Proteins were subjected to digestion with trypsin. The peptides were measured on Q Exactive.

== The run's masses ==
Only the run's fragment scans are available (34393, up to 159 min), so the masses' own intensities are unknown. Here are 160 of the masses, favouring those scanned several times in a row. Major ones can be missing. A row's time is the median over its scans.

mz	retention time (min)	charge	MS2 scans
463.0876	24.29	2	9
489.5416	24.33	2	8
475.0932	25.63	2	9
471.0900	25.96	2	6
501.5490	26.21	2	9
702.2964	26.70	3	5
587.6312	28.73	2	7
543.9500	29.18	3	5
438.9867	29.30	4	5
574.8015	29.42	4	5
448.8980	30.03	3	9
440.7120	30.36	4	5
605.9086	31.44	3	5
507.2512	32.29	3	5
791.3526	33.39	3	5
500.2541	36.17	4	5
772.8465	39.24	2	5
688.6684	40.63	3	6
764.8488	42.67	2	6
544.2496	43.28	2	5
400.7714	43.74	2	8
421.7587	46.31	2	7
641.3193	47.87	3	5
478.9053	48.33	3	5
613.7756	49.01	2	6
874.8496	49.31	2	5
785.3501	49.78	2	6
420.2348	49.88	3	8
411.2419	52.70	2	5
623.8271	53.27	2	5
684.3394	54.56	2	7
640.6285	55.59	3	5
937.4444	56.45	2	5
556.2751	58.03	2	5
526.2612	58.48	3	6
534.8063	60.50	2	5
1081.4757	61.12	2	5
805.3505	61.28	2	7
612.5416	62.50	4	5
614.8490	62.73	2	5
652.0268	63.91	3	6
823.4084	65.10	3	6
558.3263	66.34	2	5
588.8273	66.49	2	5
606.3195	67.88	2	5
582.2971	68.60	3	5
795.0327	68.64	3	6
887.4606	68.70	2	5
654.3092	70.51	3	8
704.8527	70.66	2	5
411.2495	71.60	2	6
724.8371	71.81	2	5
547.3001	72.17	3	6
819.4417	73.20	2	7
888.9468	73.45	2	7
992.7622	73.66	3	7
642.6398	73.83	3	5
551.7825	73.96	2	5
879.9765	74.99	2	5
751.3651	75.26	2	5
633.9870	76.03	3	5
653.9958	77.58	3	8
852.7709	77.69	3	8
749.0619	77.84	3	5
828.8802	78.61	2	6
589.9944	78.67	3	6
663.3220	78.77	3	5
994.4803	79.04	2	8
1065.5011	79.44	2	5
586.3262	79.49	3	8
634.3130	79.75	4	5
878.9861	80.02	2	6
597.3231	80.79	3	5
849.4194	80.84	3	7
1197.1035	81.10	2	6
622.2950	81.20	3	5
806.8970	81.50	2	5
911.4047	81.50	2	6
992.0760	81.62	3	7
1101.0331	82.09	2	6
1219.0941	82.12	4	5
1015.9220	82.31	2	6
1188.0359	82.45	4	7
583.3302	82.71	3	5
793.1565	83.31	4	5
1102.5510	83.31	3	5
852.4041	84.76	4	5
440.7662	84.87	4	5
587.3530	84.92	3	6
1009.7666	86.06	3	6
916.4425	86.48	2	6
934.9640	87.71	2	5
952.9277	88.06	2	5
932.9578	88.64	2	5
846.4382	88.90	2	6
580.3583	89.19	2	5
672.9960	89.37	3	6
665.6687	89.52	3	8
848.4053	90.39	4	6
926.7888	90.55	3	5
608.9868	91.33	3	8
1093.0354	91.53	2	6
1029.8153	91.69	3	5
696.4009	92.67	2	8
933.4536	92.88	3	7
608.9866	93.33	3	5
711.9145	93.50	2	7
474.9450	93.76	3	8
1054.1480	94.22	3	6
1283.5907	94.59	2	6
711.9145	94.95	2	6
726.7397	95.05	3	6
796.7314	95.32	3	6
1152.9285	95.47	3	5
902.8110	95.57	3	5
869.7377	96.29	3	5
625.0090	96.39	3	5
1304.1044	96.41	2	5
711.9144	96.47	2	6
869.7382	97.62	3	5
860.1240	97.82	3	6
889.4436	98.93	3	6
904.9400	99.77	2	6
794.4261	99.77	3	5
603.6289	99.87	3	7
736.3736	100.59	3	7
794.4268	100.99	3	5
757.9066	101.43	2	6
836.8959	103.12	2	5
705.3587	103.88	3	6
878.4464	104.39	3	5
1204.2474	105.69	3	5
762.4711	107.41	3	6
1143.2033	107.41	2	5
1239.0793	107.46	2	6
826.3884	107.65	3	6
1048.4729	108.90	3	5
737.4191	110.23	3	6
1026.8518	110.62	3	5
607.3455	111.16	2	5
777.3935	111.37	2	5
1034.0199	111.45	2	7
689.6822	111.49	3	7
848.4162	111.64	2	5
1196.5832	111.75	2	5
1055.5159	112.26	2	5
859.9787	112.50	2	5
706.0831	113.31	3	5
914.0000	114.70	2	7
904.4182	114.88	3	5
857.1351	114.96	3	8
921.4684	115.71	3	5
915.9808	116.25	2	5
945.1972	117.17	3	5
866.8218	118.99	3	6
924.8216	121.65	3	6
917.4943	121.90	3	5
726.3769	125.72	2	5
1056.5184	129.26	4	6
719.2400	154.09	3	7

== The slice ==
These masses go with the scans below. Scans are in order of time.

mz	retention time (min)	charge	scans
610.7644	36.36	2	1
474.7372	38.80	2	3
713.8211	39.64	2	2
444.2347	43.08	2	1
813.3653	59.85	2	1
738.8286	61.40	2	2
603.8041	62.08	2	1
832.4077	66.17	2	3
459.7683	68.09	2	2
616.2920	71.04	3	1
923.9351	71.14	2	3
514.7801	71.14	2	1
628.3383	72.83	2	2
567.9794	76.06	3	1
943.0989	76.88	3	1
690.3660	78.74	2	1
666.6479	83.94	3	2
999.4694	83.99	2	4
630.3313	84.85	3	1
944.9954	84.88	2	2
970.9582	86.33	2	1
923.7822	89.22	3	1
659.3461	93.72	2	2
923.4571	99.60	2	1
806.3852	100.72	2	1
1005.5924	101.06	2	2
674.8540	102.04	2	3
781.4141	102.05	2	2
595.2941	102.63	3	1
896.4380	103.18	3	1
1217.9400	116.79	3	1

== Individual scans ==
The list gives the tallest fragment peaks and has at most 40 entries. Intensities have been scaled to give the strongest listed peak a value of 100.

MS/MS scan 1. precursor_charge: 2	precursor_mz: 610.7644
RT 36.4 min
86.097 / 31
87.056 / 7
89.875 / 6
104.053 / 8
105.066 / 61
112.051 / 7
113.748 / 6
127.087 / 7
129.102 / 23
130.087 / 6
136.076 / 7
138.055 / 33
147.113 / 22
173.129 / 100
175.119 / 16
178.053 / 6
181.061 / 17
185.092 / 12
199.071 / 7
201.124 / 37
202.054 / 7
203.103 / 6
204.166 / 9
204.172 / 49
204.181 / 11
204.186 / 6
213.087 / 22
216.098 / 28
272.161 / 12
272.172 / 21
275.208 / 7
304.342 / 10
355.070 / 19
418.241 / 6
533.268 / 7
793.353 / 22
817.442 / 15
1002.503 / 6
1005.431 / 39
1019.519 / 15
Labelled peaks:
1005.431	y9
216.098	b2
793.353	y7
175.119	y1
104.053	imm. M
199.071	b2-NH3
533.268	y5
418.241	y4
Ranking:
1. SQPDMEDVSGR - confident, 99%

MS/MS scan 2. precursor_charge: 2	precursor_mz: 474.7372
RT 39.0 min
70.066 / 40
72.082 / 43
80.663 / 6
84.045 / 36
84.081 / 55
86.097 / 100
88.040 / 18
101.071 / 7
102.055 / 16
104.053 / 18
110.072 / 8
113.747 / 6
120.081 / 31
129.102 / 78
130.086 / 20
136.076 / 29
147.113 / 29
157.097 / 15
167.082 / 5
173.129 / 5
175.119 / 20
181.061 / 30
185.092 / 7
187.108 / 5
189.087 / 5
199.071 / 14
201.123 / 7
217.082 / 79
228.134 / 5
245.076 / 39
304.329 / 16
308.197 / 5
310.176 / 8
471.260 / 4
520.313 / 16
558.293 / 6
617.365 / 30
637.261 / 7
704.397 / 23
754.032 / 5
Labelled peaks:
86.097	imm. L/I
217.082	a2
129.102	y1-H2O
84.081	imm. K-NH3
70.066	imm. P
245.076	b2
84.045	imm. E-H2O
617.365	y5
147.113	y1
136.076	imm. Y
704.397	y6
130.086	y1-NH3
88.040	a1
520.313	y4
102.055	imm. E
157.097	internal-SP-CO
310.176	y2
185.092	internal-SP
308.197	internal-PPL
167.082	internal-SP-H2O
471.260	internal-PPLY
Ranking:
1. DESPPLYK - confident, 99%

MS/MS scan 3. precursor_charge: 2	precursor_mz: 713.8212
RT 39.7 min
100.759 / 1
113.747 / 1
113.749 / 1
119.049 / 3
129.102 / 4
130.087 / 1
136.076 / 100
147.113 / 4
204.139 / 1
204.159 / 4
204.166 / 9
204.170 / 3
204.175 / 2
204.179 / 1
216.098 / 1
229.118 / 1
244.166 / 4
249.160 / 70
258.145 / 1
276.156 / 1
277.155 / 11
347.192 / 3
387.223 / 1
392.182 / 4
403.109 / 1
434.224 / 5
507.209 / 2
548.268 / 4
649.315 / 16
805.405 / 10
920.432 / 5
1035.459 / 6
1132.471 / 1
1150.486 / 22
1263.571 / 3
Labelled peaks:
136.076	imm. Y
249.160	a2
1150.486	y11
649.315	y6
277.155	b2
805.405	y8
1035.459	y10
434.224	y4
920.432	y9
147.113	y1
548.268	y5
392.182	b3
129.102	y1-H2O
347.192	y3
1263.571	y12
507.209	b4
258.145	y2-H2O
1132.471	y11-H2O
130.087	y1-NH3
276.156	y2
229.118	internal-LD
403.109	internal-DDDG
216.098	internal-TN
Ranking:
1. YLDDDGVTNSAEK - confident, 99%

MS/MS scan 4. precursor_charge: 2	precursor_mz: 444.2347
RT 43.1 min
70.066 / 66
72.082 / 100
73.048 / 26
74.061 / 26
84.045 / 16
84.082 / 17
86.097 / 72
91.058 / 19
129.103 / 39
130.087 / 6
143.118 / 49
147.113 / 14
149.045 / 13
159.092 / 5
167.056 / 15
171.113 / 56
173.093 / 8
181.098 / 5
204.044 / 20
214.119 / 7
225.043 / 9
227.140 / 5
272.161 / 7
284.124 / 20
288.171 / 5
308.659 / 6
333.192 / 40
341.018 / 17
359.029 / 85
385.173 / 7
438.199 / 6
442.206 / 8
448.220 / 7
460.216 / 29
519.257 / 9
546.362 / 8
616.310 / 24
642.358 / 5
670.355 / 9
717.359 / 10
Labelled peaks:
72.082	imm. V
70.066	imm. P
171.113	b2
143.118	a2
333.192	y2
129.103	y1-H2O
74.061	imm. T
616.310	y5
284.124	internal-PAD
84.082	imm. K-NH3
147.113	y1
717.359	y6
519.257	y4
173.093	internal-AT
448.220	y3
385.173	internal-TPAD
272.161	b3
308.659	y5++
130.087	y1-NH3
159.092	imm. W
Ranking:
1. VATPADWK - confident, 99%

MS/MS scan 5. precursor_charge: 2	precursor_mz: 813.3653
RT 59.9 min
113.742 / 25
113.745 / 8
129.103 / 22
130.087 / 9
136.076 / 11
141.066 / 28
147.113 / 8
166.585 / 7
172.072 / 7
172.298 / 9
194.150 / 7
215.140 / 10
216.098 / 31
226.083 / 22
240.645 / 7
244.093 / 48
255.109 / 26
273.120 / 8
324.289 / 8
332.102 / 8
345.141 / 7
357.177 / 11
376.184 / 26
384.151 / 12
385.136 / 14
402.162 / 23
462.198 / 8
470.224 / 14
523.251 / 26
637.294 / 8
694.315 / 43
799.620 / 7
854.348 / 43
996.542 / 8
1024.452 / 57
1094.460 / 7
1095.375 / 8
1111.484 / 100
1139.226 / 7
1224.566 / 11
Labelled peaks:
1111.484	y10
1024.452	y9
244.093	internal-NE
854.348	y7
694.315	y6
216.098	internal-TN
141.066	b2-H2O
523.251	y4
376.184	y3
255.109	b3-H2O
402.162	b4
129.103	y1-H2O
226.083	internal-NE-H2O
385.136	b4-NH3
384.151	b4-H2O
1224.566	y11
357.177	internal-NEL
130.087	y1-NH3
273.120	b3
332.102	internal-C[Carbamidomethyl]GN
147.113	y1
637.294	y5
1094.460	y10-NH3
345.141	internal-TNE
172.072	internal-GN
Ranking:
1. GTNELSGLC[Carbamidomethyl]GNFNDK - confident, 99%

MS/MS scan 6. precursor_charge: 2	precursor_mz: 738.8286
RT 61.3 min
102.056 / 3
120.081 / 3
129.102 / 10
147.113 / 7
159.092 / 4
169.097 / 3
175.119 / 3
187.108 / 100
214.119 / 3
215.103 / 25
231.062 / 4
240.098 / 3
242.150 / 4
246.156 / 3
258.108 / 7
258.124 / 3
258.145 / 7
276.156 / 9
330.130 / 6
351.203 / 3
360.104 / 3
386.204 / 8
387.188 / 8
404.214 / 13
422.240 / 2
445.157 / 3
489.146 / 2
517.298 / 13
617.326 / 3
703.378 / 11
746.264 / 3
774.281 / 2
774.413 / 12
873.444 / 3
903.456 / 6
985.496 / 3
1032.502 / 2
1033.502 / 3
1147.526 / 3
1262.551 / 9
Labelled peaks:
187.108	a2
215.103	b2
404.214	y3
517.298	y4
774.413	y6
703.378	y5
129.102	y1-H2O
1262.551	y10
276.156	y2
387.188	y3-NH3
386.204	y3-H2O
258.145	y2-H2O
258.108	internal-QE
147.113	y1
903.456	y7
330.130	b3
231.062	internal-DD
159.092	imm. W
242.150	internal-IQ
240.098	internal-QE-H2O
360.104	internal-DDE
258.124	internal-AW
1147.526	y9
445.157	b4
1033.502	y8 iso1
102.056	imm. E
1032.502	y8
489.146	internal-DDEE
774.281	b7
Ranking:
1. DVDDEEAWIQEK - confident, 99%

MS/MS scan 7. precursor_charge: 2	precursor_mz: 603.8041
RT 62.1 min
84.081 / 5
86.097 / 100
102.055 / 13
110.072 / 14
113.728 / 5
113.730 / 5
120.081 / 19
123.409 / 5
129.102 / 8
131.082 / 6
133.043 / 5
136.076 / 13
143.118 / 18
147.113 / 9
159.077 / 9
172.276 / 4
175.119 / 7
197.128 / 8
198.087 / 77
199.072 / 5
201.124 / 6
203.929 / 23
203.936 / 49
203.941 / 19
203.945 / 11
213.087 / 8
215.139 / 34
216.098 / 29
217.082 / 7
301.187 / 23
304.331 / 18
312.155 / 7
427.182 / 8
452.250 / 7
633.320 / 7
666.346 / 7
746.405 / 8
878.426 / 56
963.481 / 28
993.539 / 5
Labelled peaks:
86.097	imm. L/I
198.087	b3-H2O
878.426	y8
216.098	b3
120.081	imm. F
159.077	b2
147.113	y1
427.182	internal-PDVD
213.087	internal-PD
129.102	y1-H2O
666.346	y6
452.250	y4
217.082	internal-DT
312.155	internal-PDV
131.082	a2
199.072	internal-DT-H2O
84.081	imm. K-NH3
Ranking:
1. ASGLPDVDTFGK - confident, 99%

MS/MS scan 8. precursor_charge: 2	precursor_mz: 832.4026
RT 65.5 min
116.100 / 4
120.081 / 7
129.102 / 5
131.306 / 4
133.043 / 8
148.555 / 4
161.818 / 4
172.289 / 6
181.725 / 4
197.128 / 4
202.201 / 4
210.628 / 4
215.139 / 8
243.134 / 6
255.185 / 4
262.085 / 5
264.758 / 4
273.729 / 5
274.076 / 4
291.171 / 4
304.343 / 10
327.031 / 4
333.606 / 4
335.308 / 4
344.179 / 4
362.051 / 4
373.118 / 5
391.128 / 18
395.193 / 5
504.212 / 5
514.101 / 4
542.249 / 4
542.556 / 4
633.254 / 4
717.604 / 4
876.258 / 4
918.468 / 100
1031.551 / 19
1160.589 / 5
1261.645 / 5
Labelled peaks:
918.468	y8
1031.551	y9
391.128	internal-EC[Carbamidomethyl]T
215.139	a2
133.043	imm. C(cam)
243.134	b2
262.085	internal-C[Carbamidomethyl]T
1261.645	y11
1160.589	y10
373.118	internal-EC[Carbamidomethyl]T-H2O
504.212	b4
633.254	b5
344.179	internal-TEL
Ranking:
1. LEC[Carbamidomethyl]TELPPYSDAIR - fairly confident, 85%

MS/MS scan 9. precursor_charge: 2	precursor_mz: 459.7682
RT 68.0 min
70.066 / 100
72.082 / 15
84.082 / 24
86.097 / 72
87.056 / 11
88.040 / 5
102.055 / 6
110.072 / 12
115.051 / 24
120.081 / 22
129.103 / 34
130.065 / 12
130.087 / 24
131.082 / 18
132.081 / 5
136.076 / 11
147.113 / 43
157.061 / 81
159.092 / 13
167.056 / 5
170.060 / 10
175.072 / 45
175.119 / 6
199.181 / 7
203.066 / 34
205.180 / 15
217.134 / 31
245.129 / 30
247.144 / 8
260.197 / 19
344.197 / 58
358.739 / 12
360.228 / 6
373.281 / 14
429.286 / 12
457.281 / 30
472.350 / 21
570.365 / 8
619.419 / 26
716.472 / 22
Labelled peaks:
70.066	imm. P
86.097	imm. L/I
344.197	internal-PFV
175.072	a2
147.113	y1
203.066	b2
129.103	y1-H2O
217.134	internal-PF-CO
457.281	internal-PFVI
245.129	internal-PF
619.419	y5
84.082	imm. K-NH3
130.087	y1-NH3
716.472	y6
120.081	imm. F
472.350	y4
260.197	y2
72.082	imm. V
373.281	y3
358.739	y6++
570.365	internal-PFVII
247.144	internal-FV
360.228	internal-FVI
88.040	imm. D
Ranking:
1. SDPFVIIK - confident, 99%

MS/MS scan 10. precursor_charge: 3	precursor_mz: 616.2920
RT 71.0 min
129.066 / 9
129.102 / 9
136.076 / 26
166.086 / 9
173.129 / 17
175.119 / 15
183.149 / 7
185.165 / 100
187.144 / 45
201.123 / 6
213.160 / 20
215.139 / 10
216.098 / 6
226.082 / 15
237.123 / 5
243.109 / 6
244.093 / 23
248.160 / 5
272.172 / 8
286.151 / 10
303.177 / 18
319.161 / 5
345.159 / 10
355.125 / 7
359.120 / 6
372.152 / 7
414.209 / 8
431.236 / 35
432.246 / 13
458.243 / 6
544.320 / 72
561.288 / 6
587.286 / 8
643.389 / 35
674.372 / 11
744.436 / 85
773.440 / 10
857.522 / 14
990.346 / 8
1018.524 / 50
Labelled peaks:
185.165	internal-VL-CO
744.436	y6
544.320	y4
187.144	internal-LT-CO
643.389	y5
431.236	y3
244.093	internal-NE
213.160	internal-VL
303.177	y2
173.129	internal-TV-CO
226.082	b3-NH3
175.119	y1
857.522	y7
286.151	y2-NH3
215.139	internal-LT
129.066	b2
990.346	b9
414.209	y3-NH3
355.125	b4-NH3
372.152	b4
243.109	b3
359.120	internal-NED
201.123	internal-TV
216.098	internal-NE-CO
Ranking:
1. GANEDMENELTVLQQR - confident, 99%

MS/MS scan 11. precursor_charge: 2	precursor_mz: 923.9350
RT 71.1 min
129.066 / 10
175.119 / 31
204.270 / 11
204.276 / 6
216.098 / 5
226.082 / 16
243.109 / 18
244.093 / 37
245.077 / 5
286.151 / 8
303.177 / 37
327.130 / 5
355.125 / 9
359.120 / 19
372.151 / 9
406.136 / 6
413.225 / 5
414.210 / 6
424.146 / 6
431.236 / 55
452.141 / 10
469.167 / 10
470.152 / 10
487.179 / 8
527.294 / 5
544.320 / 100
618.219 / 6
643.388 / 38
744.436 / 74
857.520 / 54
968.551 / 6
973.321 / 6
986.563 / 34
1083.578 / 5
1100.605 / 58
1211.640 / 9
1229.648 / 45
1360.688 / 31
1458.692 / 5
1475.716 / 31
The same neutral mass as scan 10, in a different charge state and at about the same time. Recurring here: that scan's b4, y1, y2, y3, y4, y5, y6 and y7.
Labelled peaks:
544.320	y4
744.436	y6
1100.605	y9
431.236	y3
857.520	y7
1229.648	y10
643.388	y5
244.093	internal-NE
303.177	y2
986.563	y8
1475.716	y12
175.119	y1
1360.688	y11
359.120	internal-NED
243.109	b3
226.082	b3-NH3
469.167	b5-H2O
129.066	b2
470.152	b5-NH3
372.151	b4
1211.640	y10-H2O
355.125	b4-NH3
487.179	b5
286.151	y2-NH3
618.219	b6
414.210	y3-NH3
973.321	b9-NH3
968.551	y8-H2O
413.225	y3-H2O
1083.578	y9-NH3
1458.692	y12-NH3
216.098	internal-NE-CO
527.294	y4-NH3
245.077	internal-ED
Ranking:
1. GANEDMENELTVLQQR - confident, 99%

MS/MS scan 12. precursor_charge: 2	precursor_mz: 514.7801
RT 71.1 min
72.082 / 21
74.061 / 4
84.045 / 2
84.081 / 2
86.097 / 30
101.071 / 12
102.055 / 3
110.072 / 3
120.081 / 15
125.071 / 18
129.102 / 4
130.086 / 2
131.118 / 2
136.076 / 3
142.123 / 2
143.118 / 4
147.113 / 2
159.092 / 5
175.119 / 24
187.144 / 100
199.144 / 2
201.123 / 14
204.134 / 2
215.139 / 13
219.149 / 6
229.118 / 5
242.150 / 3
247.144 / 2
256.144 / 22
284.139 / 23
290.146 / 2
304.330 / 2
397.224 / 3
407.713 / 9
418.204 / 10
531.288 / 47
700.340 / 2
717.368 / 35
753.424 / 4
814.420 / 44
Labelled peaks:
187.144	a2
531.288	y4
814.420	y6
717.368	y5
86.097	imm. L/I
175.119	y1
284.139	internal-PW
256.144	internal-PW-CO
215.139	b2
101.071	imm. Q
418.204	y3
407.713	y6++
159.092	imm. W
74.061	a1
397.224	internal-LPW
242.150	internal-LQ
84.045	imm. Q-NH3
290.146	y2
700.340	y5-NH3
Ranking:
1. TLPWLQDR - confident, 99%

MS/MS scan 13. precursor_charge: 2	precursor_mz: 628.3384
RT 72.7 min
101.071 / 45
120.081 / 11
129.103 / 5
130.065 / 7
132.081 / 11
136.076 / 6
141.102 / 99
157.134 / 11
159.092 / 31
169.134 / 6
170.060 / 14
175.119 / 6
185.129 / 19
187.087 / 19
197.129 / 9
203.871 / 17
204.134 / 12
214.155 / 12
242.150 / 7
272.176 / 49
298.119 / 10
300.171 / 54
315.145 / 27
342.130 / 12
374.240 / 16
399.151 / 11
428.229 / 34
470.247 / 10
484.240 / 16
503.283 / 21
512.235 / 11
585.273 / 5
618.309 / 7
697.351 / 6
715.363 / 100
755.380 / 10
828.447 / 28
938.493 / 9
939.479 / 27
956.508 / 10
Labelled peaks:
715.363	y7
300.171	b2
272.176	a2
101.071	imm. Q
428.229	b3
159.092	imm. W
828.447	y8
939.479	y9-NH3
315.145	internal-WQ
503.283	y5
374.240	y4
214.155	internal-QI-CO
204.134	y2
342.130	internal-PDE
512.235	internal-PDEGL
399.151	internal-PDEG
470.247	y9-NH3++
956.508	y9
938.493	y9-H2O
242.150	internal-QI
618.309	y6
697.351	y7-H2O
129.103	y1-H2O
Ranking:
1. IWQIPDEGLGK - confident, 99%

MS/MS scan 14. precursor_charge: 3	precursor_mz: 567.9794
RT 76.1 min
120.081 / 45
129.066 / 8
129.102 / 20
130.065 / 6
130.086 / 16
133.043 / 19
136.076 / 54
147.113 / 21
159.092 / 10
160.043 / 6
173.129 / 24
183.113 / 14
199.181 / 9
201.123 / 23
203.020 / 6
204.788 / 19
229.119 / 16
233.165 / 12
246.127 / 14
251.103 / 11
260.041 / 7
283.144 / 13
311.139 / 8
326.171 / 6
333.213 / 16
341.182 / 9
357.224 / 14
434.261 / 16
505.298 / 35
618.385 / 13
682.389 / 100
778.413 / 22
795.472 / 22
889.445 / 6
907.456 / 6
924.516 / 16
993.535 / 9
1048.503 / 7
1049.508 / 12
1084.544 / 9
Labelled peaks:
682.389	b6
505.298	y5
173.129	a2
201.123	b2
795.472	b7
778.413	y7
147.113	y1
129.102	y1-H2O
133.043	imm. C(cam)
130.086	y1-NH3
434.261	y4
924.516	b8
229.119	internal-LD
333.213	y3
183.113	b2-H2O
357.224	b3
618.385	y6
1084.544	b9
326.171	internal-PLD
889.445	y8-H2O
907.456	y8
Ranking:
1. SIRPLDIEC[Carbamidomethyl]IATSVK - confident, 99%

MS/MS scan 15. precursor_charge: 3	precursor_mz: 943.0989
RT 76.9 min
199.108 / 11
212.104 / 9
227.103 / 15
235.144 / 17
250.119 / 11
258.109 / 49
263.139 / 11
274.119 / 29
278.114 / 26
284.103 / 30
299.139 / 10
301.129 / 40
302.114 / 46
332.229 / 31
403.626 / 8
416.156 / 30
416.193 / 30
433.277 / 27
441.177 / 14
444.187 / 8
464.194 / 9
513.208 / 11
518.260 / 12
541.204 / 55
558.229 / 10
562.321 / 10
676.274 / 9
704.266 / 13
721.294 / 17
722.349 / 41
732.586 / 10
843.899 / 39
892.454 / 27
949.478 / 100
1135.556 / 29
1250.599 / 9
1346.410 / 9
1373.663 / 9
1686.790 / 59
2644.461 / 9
Labelled peaks: none made
Ranking: no peptide assigned

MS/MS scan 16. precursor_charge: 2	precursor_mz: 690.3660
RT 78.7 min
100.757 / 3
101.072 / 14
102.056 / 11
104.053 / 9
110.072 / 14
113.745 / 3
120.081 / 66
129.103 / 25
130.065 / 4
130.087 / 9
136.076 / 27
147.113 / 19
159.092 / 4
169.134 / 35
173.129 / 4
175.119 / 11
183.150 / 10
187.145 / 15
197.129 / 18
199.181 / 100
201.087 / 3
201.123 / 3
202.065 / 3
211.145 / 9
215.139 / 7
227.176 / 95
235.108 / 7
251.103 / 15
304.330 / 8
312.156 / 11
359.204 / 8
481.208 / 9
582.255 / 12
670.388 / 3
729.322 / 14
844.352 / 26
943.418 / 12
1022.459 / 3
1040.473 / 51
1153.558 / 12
Labelled peaks:
199.181	a2
227.176	b2
120.081	imm. F
1040.473	y9
169.134	internal-PV-CO
844.352	y7
129.103	y1-H2O
147.113	y1
197.129	internal-PV
729.322	y6
582.255	y5
943.418	y8
1153.558	y10
312.156	internal-PVD
183.150	internal-LP-CO
481.208	y4
130.087	y1-NH3
211.145	internal-LP
1022.459	y9-H2O
Ranking:
1. IILPVDFTC[Carbamidomethyl]SSK - confident, 99%

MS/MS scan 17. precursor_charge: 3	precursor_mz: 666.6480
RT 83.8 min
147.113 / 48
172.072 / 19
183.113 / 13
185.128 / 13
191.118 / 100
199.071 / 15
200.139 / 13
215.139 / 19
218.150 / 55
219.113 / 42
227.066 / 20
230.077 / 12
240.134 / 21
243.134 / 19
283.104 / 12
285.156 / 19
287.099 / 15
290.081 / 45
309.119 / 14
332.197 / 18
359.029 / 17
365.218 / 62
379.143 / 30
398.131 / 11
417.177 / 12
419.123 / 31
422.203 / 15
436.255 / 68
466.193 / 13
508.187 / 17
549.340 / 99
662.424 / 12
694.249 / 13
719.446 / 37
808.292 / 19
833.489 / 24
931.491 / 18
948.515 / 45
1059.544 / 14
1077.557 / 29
Labelled peaks:
191.118	a2
549.340	y5
436.255	y4
365.218	y3
218.150	y2
147.113	y1
290.081	internal-C[Carbamidomethyl]E
948.515	y9
219.113	b2
719.446	y7
419.123	internal-C[Carbamidomethyl]EE
379.143	b3
1077.557	y10
833.489	y8
243.134	internal-IE
215.139	internal-IE-CO
172.072	internal-GN
808.292	b7
285.156	internal-GNI
332.197	internal-LAF
931.491	y9-NH3
508.187	b4
287.099	internal-DNG
1059.544	y10-H2O
200.139	y2-H2O
694.249	b6
183.113	y3++
185.128	internal-LA
230.077	internal-DN
662.424	y6
Ranking:
1. AFC[Carbamidomethyl]EEGNIEDNGILAFAK - confident, 99%

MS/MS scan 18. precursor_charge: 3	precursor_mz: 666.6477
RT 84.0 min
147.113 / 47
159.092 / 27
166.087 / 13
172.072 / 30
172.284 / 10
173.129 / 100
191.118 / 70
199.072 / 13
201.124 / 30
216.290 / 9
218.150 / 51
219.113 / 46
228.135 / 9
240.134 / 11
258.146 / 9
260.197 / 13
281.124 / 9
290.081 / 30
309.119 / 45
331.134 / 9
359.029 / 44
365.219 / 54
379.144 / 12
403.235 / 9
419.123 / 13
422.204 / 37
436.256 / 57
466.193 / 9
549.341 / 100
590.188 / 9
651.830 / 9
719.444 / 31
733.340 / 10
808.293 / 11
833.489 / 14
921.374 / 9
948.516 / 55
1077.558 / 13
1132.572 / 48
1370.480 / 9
The same precursor as scan 17 and at about the same time. Recurring here: that scan's y2, y3, y4, y5, y7, y8, y9 and y10.
Labelled peaks:
549.341	y5
191.118	a2
436.256	y4
948.516	y9
365.219	y3
218.150	y2
147.113	y1
219.113	b2
719.444	y7
201.124	y2-NH3
172.072	internal-GN
290.081	internal-C[Carbamidomethyl]E
833.489	y8
1077.558	y10
419.123	internal-C[Carbamidomethyl]EE
379.144	b3
808.293	b7
403.235	internal-LAFA
228.135	internal-NI
921.374	b8
Ranking:
1. AFC[Carbamidomethyl]EEGNIEDNGILAFAK - confident, 99%

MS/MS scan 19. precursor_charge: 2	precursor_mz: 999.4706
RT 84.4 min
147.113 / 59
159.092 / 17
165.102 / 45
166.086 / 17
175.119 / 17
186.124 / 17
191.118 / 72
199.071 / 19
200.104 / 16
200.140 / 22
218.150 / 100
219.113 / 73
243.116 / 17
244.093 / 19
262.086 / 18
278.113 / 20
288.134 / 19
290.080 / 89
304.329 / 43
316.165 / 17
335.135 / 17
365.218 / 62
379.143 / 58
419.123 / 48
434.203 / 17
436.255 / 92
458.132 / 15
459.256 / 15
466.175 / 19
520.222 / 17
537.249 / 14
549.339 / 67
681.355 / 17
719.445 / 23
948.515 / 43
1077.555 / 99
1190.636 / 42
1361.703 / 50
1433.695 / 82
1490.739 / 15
The same neutral mass as scan 17, at another charge. Recurring here: that scan's y1, y2, y3, y4, y5, y7, y9 and y10.
Labelled peaks:
218.150	y2
1077.555	y10
436.255	y4
290.080	internal-C[Carbamidomethyl]E
219.113	b2
191.118	a2
549.339	y5
365.218	y3
147.113	y1
379.143	b3
1361.703	y13
419.123	internal-C[Carbamidomethyl]EE
948.515	y9
1190.636	y11
719.445	y7
200.140	y2-H2O
262.086	internal-C[Carbamidomethyl]E-CO
681.355	y13++
1490.739	y14
Ranking:
1. AFC[Carbamidomethyl]EEGNIEDNGILAFAK - confident, 99%

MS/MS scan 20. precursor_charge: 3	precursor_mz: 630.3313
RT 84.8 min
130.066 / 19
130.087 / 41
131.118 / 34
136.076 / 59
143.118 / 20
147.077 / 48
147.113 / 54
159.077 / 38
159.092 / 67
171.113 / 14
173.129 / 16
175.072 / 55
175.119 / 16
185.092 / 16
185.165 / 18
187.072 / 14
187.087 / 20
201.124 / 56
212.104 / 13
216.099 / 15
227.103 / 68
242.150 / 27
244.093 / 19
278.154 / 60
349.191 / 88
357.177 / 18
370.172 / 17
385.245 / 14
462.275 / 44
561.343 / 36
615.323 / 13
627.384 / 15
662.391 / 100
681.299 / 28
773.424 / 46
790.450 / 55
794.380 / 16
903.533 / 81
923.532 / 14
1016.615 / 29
Labelled peaks:
662.391	y6
349.191	y3
903.533	y8
278.154	y2
201.124	internal-TV
790.450	y7
175.072	b2
147.113	y1
147.077	a2
773.424	y7-NH3
462.275	y4
130.087	y1-NH3
159.077	internal-GT
561.343	y5
1016.615	y9
242.150	internal-LQ
143.118	internal-GL-CO
370.172	internal-PGSQ
185.092	internal-SP
173.129	internal-TV-CO
216.099	internal-SQ
385.245	internal-TGLL
171.113	internal-GL
Ranking:
1. SSPGSQNGTGLLQTVIAMK - confident, 99%

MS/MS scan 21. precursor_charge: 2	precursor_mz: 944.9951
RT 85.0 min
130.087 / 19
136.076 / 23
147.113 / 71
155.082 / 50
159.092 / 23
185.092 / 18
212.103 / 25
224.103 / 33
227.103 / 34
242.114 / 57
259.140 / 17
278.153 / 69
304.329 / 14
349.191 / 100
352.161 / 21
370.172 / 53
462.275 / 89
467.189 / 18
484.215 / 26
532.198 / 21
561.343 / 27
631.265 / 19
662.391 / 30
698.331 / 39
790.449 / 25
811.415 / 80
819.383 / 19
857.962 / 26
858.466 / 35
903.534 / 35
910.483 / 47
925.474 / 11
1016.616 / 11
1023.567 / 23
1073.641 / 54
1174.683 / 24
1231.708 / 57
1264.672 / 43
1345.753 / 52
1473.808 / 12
Same neutral mass as scan 20, in a different charge state and at about the same time. Shared peaks include that scan's y2, y3, y4, y5, y6, y7, y8 and y9.
Labelled peaks:
349.191	y3
462.275	y4
147.113	y1
278.153	y2
1231.708	y12
242.114	internal-SPG
1073.641	y10
370.172	internal-PGSQ
1345.753	y13
155.082	internal-PG
903.534	y8
858.466	y17++ iso1
224.103	internal-SPG-H2O
662.391	y6
561.343	y5
484.215	internal-PGSQN
857.962	y17++
790.449	y7
1174.683	y11
130.087	y1-NH3
185.092	internal-SP
1473.808	y14
1016.616	y9
Ranking:
1. SSPGSQNGTGLLQTVIAMK - confident, 99%
Likely also present: SFC[Carbamidomethyl]HVSSMDDAESNPGSLVLSC[Carbamidomethyl]LYR, 3+, precursor 944.42. Ions: b4 532.198, b5 631.265, y5 698.331, y6 811.415, y7 910.483, y8 1023.567, y11 1264.672

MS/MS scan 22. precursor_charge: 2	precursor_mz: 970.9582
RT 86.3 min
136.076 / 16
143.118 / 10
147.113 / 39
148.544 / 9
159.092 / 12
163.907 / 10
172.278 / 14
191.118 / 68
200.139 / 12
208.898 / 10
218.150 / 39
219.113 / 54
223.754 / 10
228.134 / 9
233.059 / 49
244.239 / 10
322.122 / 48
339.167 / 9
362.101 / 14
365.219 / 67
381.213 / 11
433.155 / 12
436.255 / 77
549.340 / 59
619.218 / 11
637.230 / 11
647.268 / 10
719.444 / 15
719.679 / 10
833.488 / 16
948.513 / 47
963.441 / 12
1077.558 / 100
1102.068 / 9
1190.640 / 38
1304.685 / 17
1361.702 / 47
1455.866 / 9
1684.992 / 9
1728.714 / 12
Compared with scan 18, the neutral mass is about 57.02 Da lighter. The peaks in common include that scan's y2, y3, y4, y5, y7, y8, y9 and y10. Shifted by that mass: scan 18's b3 to 322.122.
Labelled peaks:
1077.558	y10
436.255	y4
191.118	a2
365.219	y3
549.340	y5
219.113	b2
233.059	internal-CE
322.122	b3
1361.702	y13
948.513	y9
147.113	y1
218.150	y2
1190.640	y11
1304.685	y12
833.488	y8
719.444	y7
362.101	internal-CEE
433.155	b4-H2O
200.139	y2-H2O
637.230	b6
619.218	b6-H2O
228.134	internal-NI
Ranking:
1. AFCEEGNIEDNGILAFAK - confident, 99%

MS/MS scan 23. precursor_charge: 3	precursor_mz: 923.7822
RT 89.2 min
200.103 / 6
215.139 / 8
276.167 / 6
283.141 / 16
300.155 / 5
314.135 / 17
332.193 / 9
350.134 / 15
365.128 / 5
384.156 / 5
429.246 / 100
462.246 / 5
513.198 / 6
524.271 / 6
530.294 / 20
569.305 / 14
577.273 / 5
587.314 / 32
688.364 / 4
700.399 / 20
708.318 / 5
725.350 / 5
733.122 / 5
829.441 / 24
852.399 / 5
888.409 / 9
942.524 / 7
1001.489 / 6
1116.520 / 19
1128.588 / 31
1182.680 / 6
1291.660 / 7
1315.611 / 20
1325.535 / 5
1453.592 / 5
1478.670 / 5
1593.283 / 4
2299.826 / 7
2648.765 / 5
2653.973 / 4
Labelled peaks:
429.246	y4
587.314	y6
1128.588	y11
829.441	y8
530.294	y5
700.399	y7
1315.611	b12
1116.520	b10
314.135	b3
283.141	internal-PGQ
350.134	internal-YGE
569.305	y6-H2O
888.409	b8
332.193	y3
1291.660	y12
942.524	y9
1001.489	b9
513.198	internal-YYGE
524.271	b5
200.103	internal-AQ
1478.670	b13
725.350	b7
300.155	internal-LDA
708.318	b7-NH3
384.156	internal-YYG
688.364	internal-PLSNYL
Ranking:
1. SPEPLSNYLDAQYYGEIEIGTPGQK - confident, 99%

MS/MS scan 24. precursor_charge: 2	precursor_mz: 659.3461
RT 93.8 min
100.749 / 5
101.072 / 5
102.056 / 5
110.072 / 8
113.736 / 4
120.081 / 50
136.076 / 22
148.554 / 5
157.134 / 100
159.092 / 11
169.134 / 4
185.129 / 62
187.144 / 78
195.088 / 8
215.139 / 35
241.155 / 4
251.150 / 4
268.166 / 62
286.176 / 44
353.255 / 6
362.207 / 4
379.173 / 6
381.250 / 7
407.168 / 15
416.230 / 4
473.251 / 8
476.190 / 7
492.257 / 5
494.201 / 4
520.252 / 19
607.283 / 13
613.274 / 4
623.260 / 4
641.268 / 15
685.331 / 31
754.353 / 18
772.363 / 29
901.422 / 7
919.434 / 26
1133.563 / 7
Labelled peaks:
157.134	a2
187.144	internal-IT-CO
268.166	b3-H2O
185.129	b2
120.081	imm. F
286.176	b3
215.139	internal-IT
685.331	y6
772.363	y7
919.434	y8
520.252	internal-PDGHL
754.353	y7-H2O
407.168	internal-PDGH
195.088	internal-GH
110.072	imm. H
473.251	y4
381.250	b4-H2O
1133.563	y10
901.422	y8-H2O
416.230	y3
362.207	internal-TIF
251.150	internal-HL
Ranking:
1. AITIFSPDGHLF - confident, 99%

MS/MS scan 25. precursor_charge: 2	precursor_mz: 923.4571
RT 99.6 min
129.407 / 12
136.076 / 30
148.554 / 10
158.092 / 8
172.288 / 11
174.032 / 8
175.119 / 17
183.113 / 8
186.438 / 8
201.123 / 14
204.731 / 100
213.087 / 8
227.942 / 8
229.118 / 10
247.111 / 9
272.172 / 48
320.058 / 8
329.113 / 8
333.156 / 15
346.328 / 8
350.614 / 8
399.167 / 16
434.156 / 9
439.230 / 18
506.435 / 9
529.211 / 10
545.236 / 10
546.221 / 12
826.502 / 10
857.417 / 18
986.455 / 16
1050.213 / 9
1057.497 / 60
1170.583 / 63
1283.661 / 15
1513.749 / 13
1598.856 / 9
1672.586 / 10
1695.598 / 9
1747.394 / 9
Labelled peaks:
1170.583	y10
1057.497	y9
136.076	imm. Y
439.230	y3
857.417	y7
175.119	y1
986.455	y8
1283.661	y11
333.156	b3
1513.749	y13
546.221	b5-NH3
545.236	b5-H2O
158.092	a2
Ranking:
1. QGFTELLAEGFVDTYR - confident, 99%

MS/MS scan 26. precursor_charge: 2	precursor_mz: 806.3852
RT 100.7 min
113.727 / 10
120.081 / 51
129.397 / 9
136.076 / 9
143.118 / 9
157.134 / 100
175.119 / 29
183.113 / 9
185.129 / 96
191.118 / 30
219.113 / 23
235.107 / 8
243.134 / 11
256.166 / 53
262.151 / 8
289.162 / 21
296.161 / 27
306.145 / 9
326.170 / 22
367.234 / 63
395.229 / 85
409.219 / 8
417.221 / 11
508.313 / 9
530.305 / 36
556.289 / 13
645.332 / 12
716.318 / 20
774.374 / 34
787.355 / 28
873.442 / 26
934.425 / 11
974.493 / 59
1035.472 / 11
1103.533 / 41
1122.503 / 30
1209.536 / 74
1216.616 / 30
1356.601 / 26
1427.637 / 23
Labelled peaks:
157.134	a2
185.129	b2
1209.536	y10
256.166	b3
120.081	imm. F
1122.503	y9
191.118	internal-AF-CO
175.119	y1
787.355	y6
1356.601	y11
219.113	internal-AF
1427.637	y12
716.318	y5
556.289	y4
934.425	y7
1035.472	y8
306.145	internal-AFS
235.107	internal-FS
409.219	y3
262.151	y2
Ranking:
1. AIAFSSTFAC[Carbamidomethyl]FFSR - confident, 99%

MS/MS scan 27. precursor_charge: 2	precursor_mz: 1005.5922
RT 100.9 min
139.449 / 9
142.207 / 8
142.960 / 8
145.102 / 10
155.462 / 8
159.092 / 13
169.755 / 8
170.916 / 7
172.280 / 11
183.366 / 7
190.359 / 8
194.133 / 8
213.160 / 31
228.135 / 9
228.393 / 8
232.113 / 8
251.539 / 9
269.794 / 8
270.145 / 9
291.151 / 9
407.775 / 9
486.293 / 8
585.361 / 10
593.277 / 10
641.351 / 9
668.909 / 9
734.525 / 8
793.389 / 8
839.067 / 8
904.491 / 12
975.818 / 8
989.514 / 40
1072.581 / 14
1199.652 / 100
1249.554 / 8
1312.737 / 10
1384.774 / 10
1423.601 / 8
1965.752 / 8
Labelled peaks:
1199.652	y11
989.514	y9
213.160	b2
593.277	y5
1312.737	y12
793.389	y7
Ranking:
1. VLLSTLAIPIPVSLSETEK - fairly confident, 90%

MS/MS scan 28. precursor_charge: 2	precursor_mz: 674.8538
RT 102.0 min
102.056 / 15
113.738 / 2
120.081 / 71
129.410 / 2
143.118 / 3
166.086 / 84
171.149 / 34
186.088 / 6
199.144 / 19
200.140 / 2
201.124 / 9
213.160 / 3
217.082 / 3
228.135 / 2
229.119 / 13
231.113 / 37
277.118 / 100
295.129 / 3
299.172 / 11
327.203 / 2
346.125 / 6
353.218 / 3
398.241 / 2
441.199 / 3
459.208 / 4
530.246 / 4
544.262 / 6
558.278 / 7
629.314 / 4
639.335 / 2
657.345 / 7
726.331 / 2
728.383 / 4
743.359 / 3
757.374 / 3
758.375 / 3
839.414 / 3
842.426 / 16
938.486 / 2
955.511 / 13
Labelled peaks:
277.118	y2-H2O
166.086	y1
120.081	imm. F
171.149	a2
199.144	b2
842.426	b8
102.056	imm. E
955.511	b9
229.119	internal-VE
299.172	internal-LAN
201.124	internal-VT
657.345	b6
346.125	internal-TDE
186.088	internal-AN
544.262	b5
728.383	b7
459.208	internal-TDEL
295.129	y2
217.082	internal-TD
213.160	internal-LV
327.203	internal-NLV
639.335	b6-H2O
938.486	b9-NH3
398.241	internal-ANLV
200.140	internal-NL-CO
228.135	internal-NL
Ranking:
1. VVTDELANLVEF - confident, 99%

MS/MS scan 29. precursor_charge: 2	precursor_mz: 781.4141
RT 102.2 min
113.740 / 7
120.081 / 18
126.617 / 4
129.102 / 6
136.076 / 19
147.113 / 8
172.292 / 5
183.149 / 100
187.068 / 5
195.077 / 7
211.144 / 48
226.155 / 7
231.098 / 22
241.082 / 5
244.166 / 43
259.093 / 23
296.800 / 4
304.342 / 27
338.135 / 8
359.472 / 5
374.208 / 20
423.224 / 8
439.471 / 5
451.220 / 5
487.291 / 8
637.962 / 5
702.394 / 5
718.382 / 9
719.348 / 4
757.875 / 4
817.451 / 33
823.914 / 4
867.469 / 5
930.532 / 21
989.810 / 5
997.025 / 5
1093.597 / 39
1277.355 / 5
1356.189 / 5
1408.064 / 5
Labelled peaks:
183.149	internal-PI-CO
211.144	internal-PI
244.166	y2
1093.597	y9
817.451	y7
259.093	b2
231.098	a2
930.532	y8
374.208	internal-PIY
136.076	imm. Y
718.382	y6
487.291	internal-PIYI
338.135	b3-H2O
147.113	y1
226.155	y2-H2O
129.102	y1-H2O
451.220	b4-H2O
241.082	b2-H2O
Ranking:
1. EEPIYIVTELMPK - confident, 99%

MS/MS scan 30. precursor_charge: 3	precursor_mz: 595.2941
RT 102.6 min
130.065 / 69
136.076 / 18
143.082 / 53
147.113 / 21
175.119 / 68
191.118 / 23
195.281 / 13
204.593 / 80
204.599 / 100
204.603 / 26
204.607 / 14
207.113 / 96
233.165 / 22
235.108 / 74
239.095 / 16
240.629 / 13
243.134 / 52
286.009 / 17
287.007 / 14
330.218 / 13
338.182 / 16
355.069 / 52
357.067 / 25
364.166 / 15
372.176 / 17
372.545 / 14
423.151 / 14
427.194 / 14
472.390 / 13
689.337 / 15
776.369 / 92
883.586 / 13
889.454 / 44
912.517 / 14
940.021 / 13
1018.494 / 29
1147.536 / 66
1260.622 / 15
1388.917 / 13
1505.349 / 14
Labelled peaks:
776.369	y6
175.119	y1
1147.536	y9
143.082	b2
889.454	y7
1018.494	y8
372.176	internal-LEE
689.337	y5
1260.622	y10
Ranking:
1. AAFSFLEELSTEFHR - confident, 99%

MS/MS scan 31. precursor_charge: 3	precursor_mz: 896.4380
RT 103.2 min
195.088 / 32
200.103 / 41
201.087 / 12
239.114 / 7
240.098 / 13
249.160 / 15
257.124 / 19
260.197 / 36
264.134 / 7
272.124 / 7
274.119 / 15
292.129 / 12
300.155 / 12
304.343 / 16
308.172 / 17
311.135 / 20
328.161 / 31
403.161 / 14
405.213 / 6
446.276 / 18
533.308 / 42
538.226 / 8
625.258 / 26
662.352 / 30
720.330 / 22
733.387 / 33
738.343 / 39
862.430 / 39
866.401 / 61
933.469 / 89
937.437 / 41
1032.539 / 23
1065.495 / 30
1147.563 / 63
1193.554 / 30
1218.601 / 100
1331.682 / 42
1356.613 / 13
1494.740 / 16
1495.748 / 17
Labelled peaks:
1218.601	y11
933.469	y8
1147.563	y10
866.401	b8
1331.682	y12
533.308	y4
200.103	internal-QA
937.437	b9
738.343	b7
862.430	y7
260.197	y2
733.387	y6
195.088	b2
328.161	internal-QAQ
1065.495	b10
662.352	y5
1193.554	b11
625.258	b6
1032.539	y9
720.330	b7-H2O
257.124	internal-QQ
446.276	y3
1495.748	y13 iso1
308.172	b3
1494.740	y13
274.119	internal-SW
403.161	internal-ESW
1356.613	b12
300.155	internal-LAD
201.087	internal-AE
292.129	internal-QY
538.226	b5
264.134	internal-QY-CO
272.124	internal-AEA
405.213	internal-QYL
Ranking:
1. GHLDDSLQAQQYLADVAEAESWLK - confident, 99%

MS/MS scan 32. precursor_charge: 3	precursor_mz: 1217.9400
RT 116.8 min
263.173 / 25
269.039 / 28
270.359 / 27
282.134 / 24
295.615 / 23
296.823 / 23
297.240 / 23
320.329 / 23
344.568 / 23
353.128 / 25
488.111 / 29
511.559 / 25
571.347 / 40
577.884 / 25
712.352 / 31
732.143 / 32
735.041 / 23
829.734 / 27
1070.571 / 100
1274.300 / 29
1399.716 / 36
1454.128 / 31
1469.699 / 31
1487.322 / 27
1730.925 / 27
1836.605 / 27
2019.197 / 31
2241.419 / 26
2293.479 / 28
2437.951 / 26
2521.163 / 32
Labelled peaks:
1070.571	y10
571.347	y5
1469.699	b12
712.352	b6
Ranking:
1. FQDALHSLEEWLPSVEEAVAAQEPISSDPEVVK as its M+2 isotope - tentative, 60%

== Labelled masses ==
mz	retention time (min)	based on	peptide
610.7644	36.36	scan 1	SQPDMEDVSGR
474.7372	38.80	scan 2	DESPPLYK
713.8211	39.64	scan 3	YLDDDGVTNSAEK
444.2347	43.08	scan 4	VATPADWK
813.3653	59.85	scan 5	GTNELSGLC[Carbamidomethyl]GNFNDK
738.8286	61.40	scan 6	DVDDEEAWIQEK
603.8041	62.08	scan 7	ASGLPDVDTFGK
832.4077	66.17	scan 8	LEC[Carbamidomethyl]TELPPYSDAIR
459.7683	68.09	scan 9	SDPFVIIK
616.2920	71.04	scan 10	GANEDMENELTVLQQR
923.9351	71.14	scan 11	GANEDMENELTVLQQR
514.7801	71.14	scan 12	TLPWLQDR
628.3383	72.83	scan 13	IWQIPDEGLGK
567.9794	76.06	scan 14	SIRPLDIEC[Carbamidomethyl]IATSVK
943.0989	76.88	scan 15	unlabelled
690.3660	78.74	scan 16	IILPVDFTC[Carbamidomethyl]SSK
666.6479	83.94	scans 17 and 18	AFC[Carbamidomethyl]EEGNIEDNGILAFAK
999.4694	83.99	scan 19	AFC[Carbamidomethyl]EEGNIEDNGILAFAK
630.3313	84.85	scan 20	SSPGSQNGTGLLQTVIAMK
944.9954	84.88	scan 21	SSPGSQNGTGLLQTVIAMK
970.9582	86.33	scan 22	AFCEEGNIEDNGILAFAK
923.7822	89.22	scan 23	SPEPLSNYLDAQYYGEIEIGTPGQK
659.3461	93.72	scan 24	AITIFSPDGHLF
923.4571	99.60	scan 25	QGFTELLAEGFVDTYR
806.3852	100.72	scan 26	AIAFSSTFAC[Carbamidomethyl]FFSR
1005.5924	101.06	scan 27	VLLSTLAIPIPVSLSETEK
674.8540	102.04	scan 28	VVTDELANLVEF
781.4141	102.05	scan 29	EEPIYIVTELMPK
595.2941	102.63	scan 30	AAFSFLEELSTEFHR
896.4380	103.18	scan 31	GHLDDSLQAQQYLADVAEAESWLK
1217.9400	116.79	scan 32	FQDALHSLEEWLPSVEEAVAAQEPISSDPEVVK as its M+2 isotope (uncertain)